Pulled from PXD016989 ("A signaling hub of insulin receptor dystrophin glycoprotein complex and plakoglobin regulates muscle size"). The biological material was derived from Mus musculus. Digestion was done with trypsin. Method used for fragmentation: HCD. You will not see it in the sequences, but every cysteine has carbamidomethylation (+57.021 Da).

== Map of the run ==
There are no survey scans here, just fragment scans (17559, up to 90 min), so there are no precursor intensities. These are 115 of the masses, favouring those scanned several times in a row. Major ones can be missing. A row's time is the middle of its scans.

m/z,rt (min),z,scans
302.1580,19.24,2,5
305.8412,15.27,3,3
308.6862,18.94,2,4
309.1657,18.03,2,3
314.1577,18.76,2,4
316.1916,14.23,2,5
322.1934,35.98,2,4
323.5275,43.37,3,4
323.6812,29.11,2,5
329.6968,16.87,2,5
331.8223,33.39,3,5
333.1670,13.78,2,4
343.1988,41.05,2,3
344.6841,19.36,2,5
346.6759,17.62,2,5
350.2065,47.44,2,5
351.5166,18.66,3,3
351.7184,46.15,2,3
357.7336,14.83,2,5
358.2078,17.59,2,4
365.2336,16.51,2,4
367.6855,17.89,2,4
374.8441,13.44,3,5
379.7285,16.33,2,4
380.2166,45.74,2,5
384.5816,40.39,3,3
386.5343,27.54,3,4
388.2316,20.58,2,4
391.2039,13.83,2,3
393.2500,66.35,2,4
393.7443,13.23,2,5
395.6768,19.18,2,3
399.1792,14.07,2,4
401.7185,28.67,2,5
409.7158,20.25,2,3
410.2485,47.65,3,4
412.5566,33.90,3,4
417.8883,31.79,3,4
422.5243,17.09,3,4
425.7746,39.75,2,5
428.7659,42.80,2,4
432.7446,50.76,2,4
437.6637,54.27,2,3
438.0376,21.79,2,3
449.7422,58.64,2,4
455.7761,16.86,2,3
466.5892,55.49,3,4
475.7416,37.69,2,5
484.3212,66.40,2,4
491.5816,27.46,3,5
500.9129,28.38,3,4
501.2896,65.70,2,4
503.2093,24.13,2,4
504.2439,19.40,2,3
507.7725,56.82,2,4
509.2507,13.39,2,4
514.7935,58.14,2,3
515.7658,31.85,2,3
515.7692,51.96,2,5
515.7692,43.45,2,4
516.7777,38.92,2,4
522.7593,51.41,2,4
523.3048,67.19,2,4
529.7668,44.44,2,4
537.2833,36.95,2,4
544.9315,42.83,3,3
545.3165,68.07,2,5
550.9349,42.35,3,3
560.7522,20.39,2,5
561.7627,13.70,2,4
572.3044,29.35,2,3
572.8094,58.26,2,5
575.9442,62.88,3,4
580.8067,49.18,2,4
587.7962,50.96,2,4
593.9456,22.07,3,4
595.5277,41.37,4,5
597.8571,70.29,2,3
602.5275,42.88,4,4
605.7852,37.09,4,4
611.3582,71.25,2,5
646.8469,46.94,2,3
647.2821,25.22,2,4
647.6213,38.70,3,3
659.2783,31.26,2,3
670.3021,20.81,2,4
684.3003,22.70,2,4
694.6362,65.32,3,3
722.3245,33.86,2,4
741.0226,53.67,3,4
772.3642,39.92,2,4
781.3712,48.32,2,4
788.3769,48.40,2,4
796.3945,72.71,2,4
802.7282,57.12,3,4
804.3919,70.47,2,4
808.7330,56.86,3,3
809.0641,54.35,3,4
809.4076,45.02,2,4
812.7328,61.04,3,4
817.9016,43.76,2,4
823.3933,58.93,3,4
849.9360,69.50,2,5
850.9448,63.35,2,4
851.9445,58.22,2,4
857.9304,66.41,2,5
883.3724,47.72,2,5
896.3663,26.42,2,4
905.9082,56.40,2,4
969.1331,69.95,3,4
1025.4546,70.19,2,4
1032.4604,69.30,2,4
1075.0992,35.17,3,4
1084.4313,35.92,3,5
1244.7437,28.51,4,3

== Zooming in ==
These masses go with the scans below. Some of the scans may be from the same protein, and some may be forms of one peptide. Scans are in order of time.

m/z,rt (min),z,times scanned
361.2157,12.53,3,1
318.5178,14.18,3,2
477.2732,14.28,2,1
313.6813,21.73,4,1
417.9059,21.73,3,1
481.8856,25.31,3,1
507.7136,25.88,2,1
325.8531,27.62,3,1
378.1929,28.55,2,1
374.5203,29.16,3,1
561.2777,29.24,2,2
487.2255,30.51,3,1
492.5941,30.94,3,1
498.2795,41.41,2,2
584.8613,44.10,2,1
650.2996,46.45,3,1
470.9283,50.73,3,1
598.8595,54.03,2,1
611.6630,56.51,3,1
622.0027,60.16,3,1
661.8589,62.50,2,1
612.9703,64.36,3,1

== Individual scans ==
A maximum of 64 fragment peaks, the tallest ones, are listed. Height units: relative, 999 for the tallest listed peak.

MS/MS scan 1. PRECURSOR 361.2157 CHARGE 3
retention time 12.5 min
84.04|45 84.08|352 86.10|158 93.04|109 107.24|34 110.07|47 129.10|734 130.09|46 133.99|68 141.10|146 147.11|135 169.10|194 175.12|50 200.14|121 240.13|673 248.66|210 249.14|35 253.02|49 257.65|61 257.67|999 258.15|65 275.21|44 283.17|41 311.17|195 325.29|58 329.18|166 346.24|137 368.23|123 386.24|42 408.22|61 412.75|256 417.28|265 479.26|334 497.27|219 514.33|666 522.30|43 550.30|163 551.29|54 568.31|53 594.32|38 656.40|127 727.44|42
Matched peaks:
imm(E-H2O) 84.04
imm(K-NH3) 84.08
y1-H2O 129.10
y1-NH3 130.09
y1 147.11
b3-H2O++ 169.10
int. AK 200.14
b2-H2O 240.13
b5++ 249.14
y5++ 257.67
b2 258.15
y2 275.21
int. PAAA 311.17
y3 346.24
int. KPAA 368.23
b4-H2O 408.22
y9++ 412.75
y4 417.28
b5-H2O 479.26
b5 497.27
y5 514.33
b6-H2O 550.30
b6-NH3 551.29
b6 568.31
y7 656.40
y8 727.44
Best candidate: EKPAAAPAAKK (0.99)

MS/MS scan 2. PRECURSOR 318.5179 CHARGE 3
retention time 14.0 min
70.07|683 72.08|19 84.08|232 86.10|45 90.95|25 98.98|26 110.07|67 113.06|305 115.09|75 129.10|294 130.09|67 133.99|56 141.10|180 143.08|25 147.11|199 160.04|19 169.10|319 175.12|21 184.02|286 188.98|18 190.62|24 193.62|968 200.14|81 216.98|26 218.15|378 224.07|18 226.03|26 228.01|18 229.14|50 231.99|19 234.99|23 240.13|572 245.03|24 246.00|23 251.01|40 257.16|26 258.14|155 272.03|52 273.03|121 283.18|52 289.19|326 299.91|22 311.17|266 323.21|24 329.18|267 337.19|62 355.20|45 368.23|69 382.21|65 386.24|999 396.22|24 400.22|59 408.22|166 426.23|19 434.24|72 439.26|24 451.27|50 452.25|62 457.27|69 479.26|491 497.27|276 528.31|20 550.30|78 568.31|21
Against scan 1, this peptide measures about 128.09 Da lighter. Shared peaks include scan 1's b2, b5, b6 and y1. Moved by the same mass, divided by the ion's charge: that scan's y3 to 218.15 (y2 here), y4 to 289.19 (y3 here), y5 to 386.24 (y4 here), y5++ to 193.62 (y4++ here), y7 to 528.31 (y6 here).
Matched peaks:
imm(P) 70.07
imm(K-NH3) 84.08
int. AA-CO 115.09
y1-H2O 129.10
y1-NH3 130.09
int. AA 143.08
y1 147.11
b3-H2O++ 169.10
y4++ 193.62
y2-H2O 200.14
y2 218.15
y5++ 229.14
b2-H2O 240.13
b2 258.14
y3 289.19
int. PAAA 311.17
b3-H2O 337.19
b3 355.20
y4-H2O 368.23
y4 386.24
b4-H2O 408.22
b4 426.23
y5 457.27
b5-H2O 479.26
b5 497.27
y6 528.31
b6-H2O 550.30
b6 568.31
Best candidate: EKPAAAPAAK (0.99)

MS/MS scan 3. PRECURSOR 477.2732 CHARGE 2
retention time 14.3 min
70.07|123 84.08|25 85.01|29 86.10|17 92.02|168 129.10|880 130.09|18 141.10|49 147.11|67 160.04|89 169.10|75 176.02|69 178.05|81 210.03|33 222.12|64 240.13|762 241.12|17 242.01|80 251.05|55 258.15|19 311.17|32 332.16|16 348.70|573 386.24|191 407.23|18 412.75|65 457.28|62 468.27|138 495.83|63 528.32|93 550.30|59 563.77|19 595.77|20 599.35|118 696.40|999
The same neutral mass as scan 2, in a different charge state and at about the same time. Recurring here: scan 2's b2, y1, y4, y5 and y6.
Matched peaks:
imm(P) 70.07
imm(K-NH3) 84.08
y1-H2O 129.10
y1-NH3 130.09
int. PA-CO 141.10
y1 147.11
int. PA 169.10
b2-H2O 240.13
b2-NH3 241.12
b2 258.15
int. PAAA 311.17
y8++ 348.70
y4 386.24
y9++ 412.75
y5 457.28
prec-H2O++ 468.27
y6 528.32
b6-H2O 550.30
y7 599.35
y8 696.40
Best candidate: EKPAAAPAAK (0.99)

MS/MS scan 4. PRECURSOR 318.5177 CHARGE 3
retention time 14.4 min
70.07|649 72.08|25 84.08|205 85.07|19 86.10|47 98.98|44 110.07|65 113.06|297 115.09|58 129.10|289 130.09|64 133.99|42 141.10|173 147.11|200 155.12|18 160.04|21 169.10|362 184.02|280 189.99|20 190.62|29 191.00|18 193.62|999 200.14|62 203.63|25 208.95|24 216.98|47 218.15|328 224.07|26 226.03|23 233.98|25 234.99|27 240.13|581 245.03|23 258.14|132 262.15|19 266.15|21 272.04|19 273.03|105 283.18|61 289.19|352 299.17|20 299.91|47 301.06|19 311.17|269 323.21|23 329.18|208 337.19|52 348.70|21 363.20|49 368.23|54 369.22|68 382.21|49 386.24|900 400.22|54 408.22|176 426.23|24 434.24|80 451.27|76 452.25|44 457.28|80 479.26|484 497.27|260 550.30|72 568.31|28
Same neutral mass as scan 3, in a different charge state and at about the same time. Shared peaks include that scan's b2, y1, y4, y5 and y8++.
Matched peaks:
imm(P) 70.07
imm(K-NH3) 84.08
y1-H2O 129.10
y1-NH3 130.09
y1 147.11
b3-H2O++ 169.10
y4++ 193.62
y2-H2O 200.14
y2 218.15
b2-H2O 240.13
b2 258.14
y3 289.19
int. PAAA 311.17
b3-H2O 337.19
y8++ 348.70
y4-H2O 368.23
y4 386.24
b4-H2O 408.22
b4 426.23
y5 457.28
b5-H2O 479.26
b5 497.27
b6-H2O 550.30
b6 568.31
Best candidate: EKPAAAPAAK (0.99)

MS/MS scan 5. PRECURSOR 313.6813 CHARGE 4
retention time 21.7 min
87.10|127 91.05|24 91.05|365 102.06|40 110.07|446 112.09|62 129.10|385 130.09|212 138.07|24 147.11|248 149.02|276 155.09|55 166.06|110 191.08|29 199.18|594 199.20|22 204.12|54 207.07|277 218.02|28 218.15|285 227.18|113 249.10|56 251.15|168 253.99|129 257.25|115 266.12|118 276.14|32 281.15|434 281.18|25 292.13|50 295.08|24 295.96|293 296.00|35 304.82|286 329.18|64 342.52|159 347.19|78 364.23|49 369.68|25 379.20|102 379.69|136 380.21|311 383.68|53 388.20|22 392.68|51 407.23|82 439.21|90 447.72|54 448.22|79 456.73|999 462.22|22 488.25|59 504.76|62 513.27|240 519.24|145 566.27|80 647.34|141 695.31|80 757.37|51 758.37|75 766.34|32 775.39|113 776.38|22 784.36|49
Matched peaks:
imm(E) 102.06
imm(H) 110.07
y1-H2O 129.10
y1-NH3 130.09
y1 147.11
a2 199.18
y2 218.15
b2 227.18
int. IH 251.15
int. HQ 266.12
y8+++ 304.82
y3-H2O 329.18
y9+++ 342.52
y3 347.19
int. LIH 364.23
y7-H2O++ 379.20
y7-NH3++ 379.69
y10+++ 380.21
y7++ 388.20
y8-H2O++ 447.72
y8++ 456.73
y4 462.22
y9-NH3++ 504.76
y9++ 513.27
y5 519.24
y6 647.34
y7-NH3 758.37
y7 775.39
Best candidate: ILIHQKGDEAK (0.99)

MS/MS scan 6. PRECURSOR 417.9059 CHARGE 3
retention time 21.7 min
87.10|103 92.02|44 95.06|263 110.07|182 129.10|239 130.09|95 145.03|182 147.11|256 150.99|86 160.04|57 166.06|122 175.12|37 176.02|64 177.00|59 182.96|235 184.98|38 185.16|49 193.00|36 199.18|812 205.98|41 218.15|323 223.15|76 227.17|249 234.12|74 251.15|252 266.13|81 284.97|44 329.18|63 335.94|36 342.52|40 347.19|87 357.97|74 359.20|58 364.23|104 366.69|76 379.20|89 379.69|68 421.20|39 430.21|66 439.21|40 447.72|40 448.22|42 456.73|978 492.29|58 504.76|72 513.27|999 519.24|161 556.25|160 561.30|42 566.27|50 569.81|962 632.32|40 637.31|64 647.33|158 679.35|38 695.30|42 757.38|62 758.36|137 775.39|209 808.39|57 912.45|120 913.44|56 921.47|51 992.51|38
Same neutral mass as scan 5, at another charge and at about the same time. The peaks in common include scan 5's y2, y3, y5, y6, y7, y8++, y9++ and y9+++.
Matched peaks:
imm(H) 110.07
y1-H2O 129.10
y1-NH3 130.09
y1 147.11
a2 199.18
y2 218.15
int. IH-CO 223.15
b2 227.17
int. IH 251.15
int. HQ 266.13
y3-H2O 329.18
y9+++ 342.52
y3 347.19
int. LIH 364.23
y7-NH3++ 379.69
y8-H2O++ 447.72
y8-NH3++ 448.22
y8++ 456.73
int. LIHQ 492.29
y9-NH3++ 504.76
y9++ 513.27
y5 519.24
y10-NH3++ 561.30
y10++ 569.81
y6 647.33
y7-H2O 757.38
y7-NH3 758.36
y7 775.39
y8 912.45
Best candidate: ILIHQKGDEAK (0.99)

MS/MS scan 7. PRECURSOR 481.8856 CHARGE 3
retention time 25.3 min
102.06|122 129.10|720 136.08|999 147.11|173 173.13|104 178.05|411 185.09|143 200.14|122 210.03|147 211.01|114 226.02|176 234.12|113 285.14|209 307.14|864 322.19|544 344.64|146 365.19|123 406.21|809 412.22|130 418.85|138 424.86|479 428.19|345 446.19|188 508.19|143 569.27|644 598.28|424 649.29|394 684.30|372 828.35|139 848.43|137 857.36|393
Matched peaks:
a1 102.06
y1-H2O 129.10
imm(Y) 136.08
y1 147.11
int. AK 200.14
y4++ 285.14
y2 307.14
y3 406.21
b4-H2O 412.22
y4 569.27
b6-H2O 598.28
y12-NH3++ 649.29
y5 684.30
y7 828.35
b9-H2O 857.36
Best candidate: ETAKADSGDYVCK (0.99)

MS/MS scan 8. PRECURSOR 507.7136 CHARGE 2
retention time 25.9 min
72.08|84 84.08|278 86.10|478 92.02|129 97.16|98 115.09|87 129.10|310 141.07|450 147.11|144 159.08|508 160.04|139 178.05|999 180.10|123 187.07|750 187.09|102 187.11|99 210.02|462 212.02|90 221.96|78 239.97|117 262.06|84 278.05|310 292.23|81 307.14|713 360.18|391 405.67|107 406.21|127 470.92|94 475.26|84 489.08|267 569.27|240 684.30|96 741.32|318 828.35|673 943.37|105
Relative to scan 7, the neutral mass is about 429.22 Da lighter. Shared peaks include scan 7's y1, y2, y3, y4, y5 and y7.
Matched peaks:
imm(V) 72.08
imm(K-NH3) 84.08
y1-H2O 129.10
y1 147.11
a2 159.08
b2 187.07
y2 307.14
y7-H2O++ 405.67
y3 406.21
y4 569.27
y5 684.30
y6 741.32
y7 828.35
y8 943.37
Best candidate: ADSGDYVCK (0.99)

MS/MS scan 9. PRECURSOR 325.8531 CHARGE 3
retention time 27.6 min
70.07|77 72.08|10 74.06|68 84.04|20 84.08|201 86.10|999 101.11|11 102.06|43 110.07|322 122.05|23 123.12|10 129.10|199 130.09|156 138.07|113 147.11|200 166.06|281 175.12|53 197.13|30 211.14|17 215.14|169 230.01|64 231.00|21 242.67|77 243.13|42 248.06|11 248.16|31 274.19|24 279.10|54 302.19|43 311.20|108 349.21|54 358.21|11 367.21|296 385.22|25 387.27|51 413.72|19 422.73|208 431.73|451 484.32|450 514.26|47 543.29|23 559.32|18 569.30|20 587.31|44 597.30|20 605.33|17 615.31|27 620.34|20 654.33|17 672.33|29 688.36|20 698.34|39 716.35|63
Matched peaks:
y1++ 74.06
imm(E-H2O) 84.04
imm(K-NH3) 84.08
imm(L/I) 86.10
imm(K) 101.11
imm(E) 102.06
y1-H2O 129.10
y1-NH3 130.09
y1 147.11
a2 215.14
b2 243.13
y2 248.16
y3 349.21
y6-H2O++ 358.21
y6++ 367.21
int. IRD 385.22
y7-H2O++ 422.73
y7++ 431.73
int. EIRD 514.26
y5 620.34
Best candidate: LEIRDTTK (0.99)

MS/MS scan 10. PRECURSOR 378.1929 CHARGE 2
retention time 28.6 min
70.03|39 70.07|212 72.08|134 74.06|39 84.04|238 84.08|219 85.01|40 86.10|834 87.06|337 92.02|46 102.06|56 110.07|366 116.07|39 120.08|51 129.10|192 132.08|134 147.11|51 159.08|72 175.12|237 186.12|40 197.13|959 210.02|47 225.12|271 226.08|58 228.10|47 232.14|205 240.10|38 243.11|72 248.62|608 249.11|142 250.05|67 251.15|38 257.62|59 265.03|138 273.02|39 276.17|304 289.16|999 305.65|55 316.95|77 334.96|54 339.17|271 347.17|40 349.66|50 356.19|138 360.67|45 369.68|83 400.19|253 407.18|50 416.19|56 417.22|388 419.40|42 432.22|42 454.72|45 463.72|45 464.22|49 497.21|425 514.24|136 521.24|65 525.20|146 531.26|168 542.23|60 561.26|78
Matched peaks:
a1 84.04
imm(L/I) 86.10
imm(N) 87.06
y1 175.12
a2 197.13
b2 225.12
y2 232.14
int. NQ 243.11
y5-NH3++ 257.62
y3 289.16
b3 339.17
int. LNQ 356.19
prec-NH3++ 369.68
y4-NH3 400.19
y4 417.22
y5-NH3 514.24
y5 531.26
Best candidate: (pyro)-QLNQGGR (0.99)

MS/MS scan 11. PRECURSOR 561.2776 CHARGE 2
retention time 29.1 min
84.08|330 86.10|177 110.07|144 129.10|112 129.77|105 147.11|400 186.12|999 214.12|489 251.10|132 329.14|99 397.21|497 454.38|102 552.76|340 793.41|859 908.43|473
Matched peaks:
imm(K-NH3) 84.08
y1-H2O 129.10
y1 147.11
a2 186.12
b2 214.12
b3 329.14
y6++ 397.21
prec-NH3++ 552.76
y6 793.41
y7 908.43
Best candidate: NVDPKEYEK (0.90)

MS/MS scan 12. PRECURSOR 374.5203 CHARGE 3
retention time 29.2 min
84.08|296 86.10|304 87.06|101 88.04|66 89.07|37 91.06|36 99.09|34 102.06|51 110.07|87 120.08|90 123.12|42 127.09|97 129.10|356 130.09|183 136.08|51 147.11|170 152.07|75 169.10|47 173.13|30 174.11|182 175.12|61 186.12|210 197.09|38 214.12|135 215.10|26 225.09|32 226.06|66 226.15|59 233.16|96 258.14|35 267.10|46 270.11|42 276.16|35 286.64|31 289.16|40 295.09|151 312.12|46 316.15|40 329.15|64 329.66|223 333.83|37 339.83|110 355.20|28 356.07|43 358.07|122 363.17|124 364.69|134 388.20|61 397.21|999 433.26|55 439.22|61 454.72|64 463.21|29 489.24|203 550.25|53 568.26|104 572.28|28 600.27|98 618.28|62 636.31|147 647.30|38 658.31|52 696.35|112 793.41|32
The same neutral mass as scan 11, at another charge and at about the same time. Shared peaks include that scan's b2, b3, y1, y6 and y6++.
Matched peaks:
imm(K-NH3) 84.08
a1 87.06
imm(D) 88.04
imm(E) 102.06
y1-H2O 129.10
y1-NH3 130.09
imm(Y) 136.08
y1 147.11
a2 186.12
b2-NH3 197.09
b2 214.12
y2-H2O 258.14
y2 276.16
b3-NH3 312.12
b3 329.15
int. PKE 355.20
y6-H2O++ 388.20
y6++ 397.21
y3 439.22
y7++ 454.72
y4-H2O 550.25
y4 568.26
int. PKEYE 647.30
y5 696.35
y6 793.41
Best candidate: NVDPKEYEK (0.99)

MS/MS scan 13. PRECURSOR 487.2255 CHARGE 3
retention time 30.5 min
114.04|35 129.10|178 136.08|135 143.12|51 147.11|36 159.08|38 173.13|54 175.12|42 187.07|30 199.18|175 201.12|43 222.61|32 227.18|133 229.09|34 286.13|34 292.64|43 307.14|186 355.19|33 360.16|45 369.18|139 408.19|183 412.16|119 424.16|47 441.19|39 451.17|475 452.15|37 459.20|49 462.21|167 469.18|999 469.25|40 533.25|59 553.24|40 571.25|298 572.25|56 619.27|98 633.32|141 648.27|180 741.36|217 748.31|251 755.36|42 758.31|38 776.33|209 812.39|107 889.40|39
Matched peaks:
y1-H2O 129.10
imm(Y) 136.08
y1 147.11
b4-H2O++ 222.61
y4++ 286.13
y2 307.14
b7++ 360.16
y3 408.19
b4 462.21
b5-CH4SO 469.25
b5 533.25
y4-H2O 553.24
y4 571.25
b6 648.27
y6 741.36
b8-H2O 758.31
b8 776.33
y7 812.39
b9 889.40
Best candidate: RASM(ox)ADAGLYTCK (0.99)

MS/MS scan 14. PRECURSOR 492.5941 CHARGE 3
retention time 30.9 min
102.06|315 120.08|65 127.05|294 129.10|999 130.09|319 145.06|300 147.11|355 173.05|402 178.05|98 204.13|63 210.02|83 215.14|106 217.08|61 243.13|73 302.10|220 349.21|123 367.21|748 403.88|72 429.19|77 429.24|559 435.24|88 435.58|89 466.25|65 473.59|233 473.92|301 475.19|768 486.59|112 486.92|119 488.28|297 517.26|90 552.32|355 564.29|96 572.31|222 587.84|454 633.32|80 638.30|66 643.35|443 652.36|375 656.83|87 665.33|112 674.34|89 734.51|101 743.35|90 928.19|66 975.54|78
Against scan 9, the neutral mass is about 500.22 Da heavier. Shared peaks include scan 9's y1, y3 and y6++.
Matched peaks:
imm(E) 102.06
y1-H2O 129.10
y1-NH3 130.09
a2 145.06
y1 147.11
b2 173.05
int. LE-CO 215.14
int. DT 217.08
int. LE 243.13
b3 302.10
y3 349.21
y6++ 367.21
y11+++ 435.24
y11+++ isotope 435.58
y12+++ 473.59
y12+++ isotope 473.92
prec-H2O+++ 486.59
prec-NH3+++ 486.92
y8++ 488.28
y9++ 552.32
b10++ 564.29
y10++ 587.84
y11-H2O++ 643.35
y11++ 652.36
b12++ 665.33
y8 975.54
Best candidate: GDEAKLEIRDTTK (0.99)

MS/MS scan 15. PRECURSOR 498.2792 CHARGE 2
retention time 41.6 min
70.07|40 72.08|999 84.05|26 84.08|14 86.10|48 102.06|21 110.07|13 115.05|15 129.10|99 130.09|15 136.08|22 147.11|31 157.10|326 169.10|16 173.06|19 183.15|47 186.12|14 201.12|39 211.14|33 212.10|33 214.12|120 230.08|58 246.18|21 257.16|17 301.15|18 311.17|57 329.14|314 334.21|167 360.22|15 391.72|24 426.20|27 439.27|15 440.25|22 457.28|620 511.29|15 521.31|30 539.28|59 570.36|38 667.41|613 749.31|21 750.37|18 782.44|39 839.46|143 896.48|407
Matched peaks:
imm(P) 70.07
imm(V) 72.08
imm(K-NH3) 84.08
imm(L/I) 86.10
int. GG 115.05
a2 129.10
y1-NH3 130.09
y1 147.11
b2 157.10
int. GD 173.06
int. PI-CO 183.15
a3 186.12
int. PI 211.14
int. PN 212.10
b3 214.12
int. GGD 230.08
y2 246.18
a4 301.15
int. PNV 311.17
b4 329.14
y6++ 334.21
y3 360.22
y7++ 391.72
b5 426.20
y4-H2O 439.27
y4-NH3 440.25
y4 457.28
a6 511.29
int. PIPNV 521.31
b6 539.28
y5 570.36
y6 667.41
b8 750.37
y7 782.44
y8 839.46
y9 896.48
Best candidate: VGGDPIPNVK (0.99)

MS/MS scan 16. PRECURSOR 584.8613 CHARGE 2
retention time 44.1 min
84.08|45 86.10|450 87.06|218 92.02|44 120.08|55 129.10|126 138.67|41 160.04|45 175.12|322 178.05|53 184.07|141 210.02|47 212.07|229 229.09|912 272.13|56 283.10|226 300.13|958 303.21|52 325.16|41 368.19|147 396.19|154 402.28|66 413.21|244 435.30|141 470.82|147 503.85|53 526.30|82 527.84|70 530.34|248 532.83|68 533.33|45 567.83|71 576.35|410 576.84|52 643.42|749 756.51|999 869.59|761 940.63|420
Matched peaks:
imm(K-NH3) 84.08
imm(L/I) 86.10
a1 87.06
y1 175.12
b2-NH3 212.07
b2 229.09
a3 272.13
b3-NH3 283.10
b3 300.13
y2 303.21
b4-NH3 396.19
y3 402.28
b4 413.21
y7++ 435.30
y8++ 470.82
b5 526.30
y9++ 527.84
y4 530.34
prec-NH3++ 576.35
y5 643.42
y6 756.51
y7 869.59
y8 940.63
Best candidate: NNALLLQVKR (0.99)

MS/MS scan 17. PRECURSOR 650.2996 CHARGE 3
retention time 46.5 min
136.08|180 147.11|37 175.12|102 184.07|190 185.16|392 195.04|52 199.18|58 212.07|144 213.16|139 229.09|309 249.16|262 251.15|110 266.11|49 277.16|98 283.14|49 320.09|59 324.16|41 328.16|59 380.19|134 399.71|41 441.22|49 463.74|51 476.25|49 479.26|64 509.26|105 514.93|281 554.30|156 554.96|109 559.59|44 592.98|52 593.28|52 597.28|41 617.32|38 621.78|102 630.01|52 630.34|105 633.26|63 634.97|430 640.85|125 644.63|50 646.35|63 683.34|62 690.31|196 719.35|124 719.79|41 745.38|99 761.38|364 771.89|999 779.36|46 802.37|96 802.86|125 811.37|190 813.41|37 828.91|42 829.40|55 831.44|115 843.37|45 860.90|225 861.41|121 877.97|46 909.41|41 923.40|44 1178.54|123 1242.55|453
Matched peaks:
y1 147.11
b2-NH3 212.07
b2 229.09
y2-NH3 277.16
b3 328.16
int. EIH 380.19
y3 441.22
int. VEIH 479.26
y4 554.30
y10++ 621.78
prec-NH3+++ 644.63
y5 683.34
y11++ 690.31
y13-H2O++ 802.37
y13-NH3++ 802.86
y13++ 811.37
y14-CH4SO++ 828.91
y14-CH4SO++ isotope 829.40
y6 843.37
y14++ 860.90
y15-NH3++ 909.41
y10-CH4SO 1178.54
y10 1242.55
Best candidate: NNVEIHPTSNCEIM(ox)FK (0.99)

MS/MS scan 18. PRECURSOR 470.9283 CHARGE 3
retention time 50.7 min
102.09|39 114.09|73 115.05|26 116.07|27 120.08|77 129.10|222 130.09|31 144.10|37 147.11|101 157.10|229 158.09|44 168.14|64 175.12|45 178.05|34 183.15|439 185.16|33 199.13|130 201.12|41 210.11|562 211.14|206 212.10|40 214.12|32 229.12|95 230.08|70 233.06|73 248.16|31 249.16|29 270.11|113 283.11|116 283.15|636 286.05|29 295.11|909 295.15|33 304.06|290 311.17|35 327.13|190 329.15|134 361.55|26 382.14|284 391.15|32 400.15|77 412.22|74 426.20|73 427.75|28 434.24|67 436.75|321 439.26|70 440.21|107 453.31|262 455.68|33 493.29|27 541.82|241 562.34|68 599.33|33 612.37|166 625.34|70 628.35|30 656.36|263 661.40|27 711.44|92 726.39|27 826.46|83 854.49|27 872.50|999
Against scan 15, the neutral mass is about 415.22 Da heavier. Shared peaks include that scan's b2, b3, b4, b5 and y1. Shifted by that mass, divided by the ion's charge: scan 15's y2 to 661.40 (y5 here), y4 to 872.50 (y7 here), y6++ to 541.82 (y9++ here), y7++ to 599.33 (y10++ here).
Matched peaks:
y2-NH3++ 116.07
a2 129.10
y1-NH3 130.09
y1 147.11
b2 157.10
b3 214.12
int. GGD 230.08
y2 248.16
int. GDP 270.11
int. PNV 311.17
int. GGDP 327.13
b4 329.15
b5 426.20
y7-H2O++ 427.75
y3 434.24
y7++ 436.75
int. PNVK 439.26
y8++ 493.29
y9++ 541.82
y4 562.34
y10++ 599.33
int. PNVKW 625.34
y12++ 656.36
y5 661.40
int. PNVKWT 726.39
y7-H2O 854.49
y7 872.50
Best candidate: VGGDPIPNVKWTK (0.99)

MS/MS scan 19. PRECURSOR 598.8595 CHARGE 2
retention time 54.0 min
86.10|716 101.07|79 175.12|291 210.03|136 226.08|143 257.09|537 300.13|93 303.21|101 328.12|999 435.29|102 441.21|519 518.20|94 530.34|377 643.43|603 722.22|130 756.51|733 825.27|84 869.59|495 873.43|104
Against scan 16, this peptide measures about 28.00 Da heavier. The peaks in common include scan 16's y1, y2, y4, y5, y6 and y7. Shifted by that mass: that scan's b2 to 257.09, b3 to 328.12, b4 to 441.21.
Matched peaks:
imm(L/I) 86.10
imm(Q) 101.07
y1 175.12
b2 257.09
a3 300.13
y2 303.21
b3 328.12
b4 441.21
y4 530.34
y5 643.43
y6 756.51
y7 869.59
Best candidate: (fo)-NNALLLQVKR (0.90)

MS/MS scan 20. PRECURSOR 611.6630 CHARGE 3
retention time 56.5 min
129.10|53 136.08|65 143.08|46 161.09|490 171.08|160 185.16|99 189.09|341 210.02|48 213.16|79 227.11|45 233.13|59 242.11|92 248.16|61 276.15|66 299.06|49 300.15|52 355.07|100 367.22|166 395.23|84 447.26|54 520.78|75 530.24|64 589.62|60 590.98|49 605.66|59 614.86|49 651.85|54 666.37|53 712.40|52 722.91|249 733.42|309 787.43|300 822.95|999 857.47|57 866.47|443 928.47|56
Matched peaks:
y1-H2O 129.10
a2 161.09
b2-H2O 171.08
b2 189.09
b3-H2O 242.11
y2 248.16
y6++ 367.22
y3 395.23
prec-H2O+++ 605.66
y11++ 666.37
y12++ 722.91
y6 733.42
y13++ 787.43
y14++ 822.95
y15-H2O++ 857.47
y15++ 866.47
Best candidate: TSAELRIEAEPIQFTK (0.99)

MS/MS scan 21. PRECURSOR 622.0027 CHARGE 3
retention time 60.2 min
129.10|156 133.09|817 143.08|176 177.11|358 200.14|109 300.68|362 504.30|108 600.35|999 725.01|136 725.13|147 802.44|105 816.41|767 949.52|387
Matched peaks:
b2 143.08
y5++ 300.68
y5 600.35
b8 802.44
y7 816.41
b9 949.52
Best candidate: AAVDGKLFFVSEPQSIR (0.90)

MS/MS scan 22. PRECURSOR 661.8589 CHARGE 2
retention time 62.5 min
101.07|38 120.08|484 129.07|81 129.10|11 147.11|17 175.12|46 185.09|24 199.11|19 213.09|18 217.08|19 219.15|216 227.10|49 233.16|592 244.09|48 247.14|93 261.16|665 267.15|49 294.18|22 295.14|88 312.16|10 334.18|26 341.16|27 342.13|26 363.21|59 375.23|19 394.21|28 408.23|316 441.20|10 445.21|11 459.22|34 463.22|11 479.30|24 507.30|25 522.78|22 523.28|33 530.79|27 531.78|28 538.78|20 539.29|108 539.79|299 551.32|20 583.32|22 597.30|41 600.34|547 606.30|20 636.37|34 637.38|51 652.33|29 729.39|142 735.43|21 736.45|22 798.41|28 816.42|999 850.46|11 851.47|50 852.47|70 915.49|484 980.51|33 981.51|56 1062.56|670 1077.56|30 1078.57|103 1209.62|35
Against scan 21, the neutral mass is about 541.28 Da lighter. The peaks in common include scan 21's y5 and y7. Moved by the same mass: scan 21's b8 to 261.16 (b2 here), b9 to 408.23 (b3 here).
Matched peaks:
imm(Q) 101.07
imm(F) 120.08
y1 175.12
int. EP-CO 199.11
int. SE 217.08
int. FV-CO 219.15
int. EP 227.10
a2 233.16
int. FV 247.14
b2 261.16
int. FF-CO 267.15
int. FF 295.14
int. FVS 334.18
y3 375.23
int. FFV 394.21
b3 408.23
a4 479.30
b4 507.30
y9-H2O++ 522.78
y9++ 531.78
y5-NH3 583.32
y5 600.34
y6 729.39
y7-H2O 798.41
y7 816.42
y8 915.49
y9 1062.56
y10 1209.62
Best candidate: LFFVSEPQSIR (0.99)
Likely co-fragmented peptide: GADPEDVITGAFK/2 at m/z 660.33, with b2 129.07, y1 147.11, b3 244.09, y2 294.18, y5 523.28, y6 636.37, y7 735.43

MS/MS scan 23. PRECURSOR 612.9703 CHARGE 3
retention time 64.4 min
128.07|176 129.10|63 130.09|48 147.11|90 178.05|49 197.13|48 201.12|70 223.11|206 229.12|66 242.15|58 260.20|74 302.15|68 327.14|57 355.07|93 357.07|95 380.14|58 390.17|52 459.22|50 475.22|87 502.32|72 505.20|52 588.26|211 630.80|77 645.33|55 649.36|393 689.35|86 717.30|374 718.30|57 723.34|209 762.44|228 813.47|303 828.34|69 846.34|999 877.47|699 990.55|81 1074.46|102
Matched peaks:
y1-H2O 129.10
y1-NH3 130.09
y1 147.11
int. ID-CO 201.12
int. ID 229.12
y2 260.20
int. IM(ox)E 390.17
b5 459.22
y4 502.32
int. DIM(ox)E 505.20
b6 588.26
y5 649.36
b7 717.30
y6 762.44
y7-CH4SO 813.47
b8-H2O 828.34
b8 846.34
y7 877.47
y8 990.55
b10 1074.46
Best candidate: KGSGEEEEIDIM(ox)ELLK picked at isotope +1 (0.99)

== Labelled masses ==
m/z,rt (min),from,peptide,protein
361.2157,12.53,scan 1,EKPAAAPAAKK,Ttn
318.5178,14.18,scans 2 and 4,EKPAAAPAAK,Ttn
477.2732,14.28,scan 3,EKPAAAPAAK,Ttn
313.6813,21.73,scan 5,ILIHQKGDEAK,Ttn
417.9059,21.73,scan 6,ILIHQKGDEAK,Ttn
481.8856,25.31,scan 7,ETAKADSGDYVCK,Ttn
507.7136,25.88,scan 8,ADSGDYVCK,Ttn
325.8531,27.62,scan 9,LEIRDTTK,Ttn
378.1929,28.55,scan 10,(pyro)-QLNQGGR,Ttn
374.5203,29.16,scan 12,NVDPKEYEK,Ttn
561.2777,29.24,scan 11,NVDPKEYEK,Ttn
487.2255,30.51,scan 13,RASM(ox)ADAGLYTCK,Ttn
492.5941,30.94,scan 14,GDEAKLEIRDTTK,Ttn
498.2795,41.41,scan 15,VGGDPIPNVK,Ttn
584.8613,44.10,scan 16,NNALLLQVKR,Ttn
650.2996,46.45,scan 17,NNVEIHPTSNCEIM(ox)FK,Ttn
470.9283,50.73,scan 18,VGGDPIPNVKWTK,Ttn
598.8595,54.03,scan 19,(fo)-NNALLLQVKR,Ttn
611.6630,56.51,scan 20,TSAELRIEAEPIQFTK,Ttn
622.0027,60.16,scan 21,AAVDGKLFFVSEPQSIR,Ttn
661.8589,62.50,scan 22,LFFVSEPQSIR,Ttn
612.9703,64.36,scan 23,KGSGEEEEIDIM(ox)ELLK picked at isotope +1,Ttn

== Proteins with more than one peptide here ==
- Scans 1, 2, 3, 4, 5, 6, 7, 8, 9, 10, 11, 12, 13, 14, 15, 16, 17, 18, 19, 20, 21, 22 and 23: 18 peptides of Titin (Ttn, A2ASS6). These scans cover residues 9174-9211, 9295-9307, 9325-9352, 9365-9377, 9382-9407, 9457-9481 and 9711-9726 of its 35213 residues.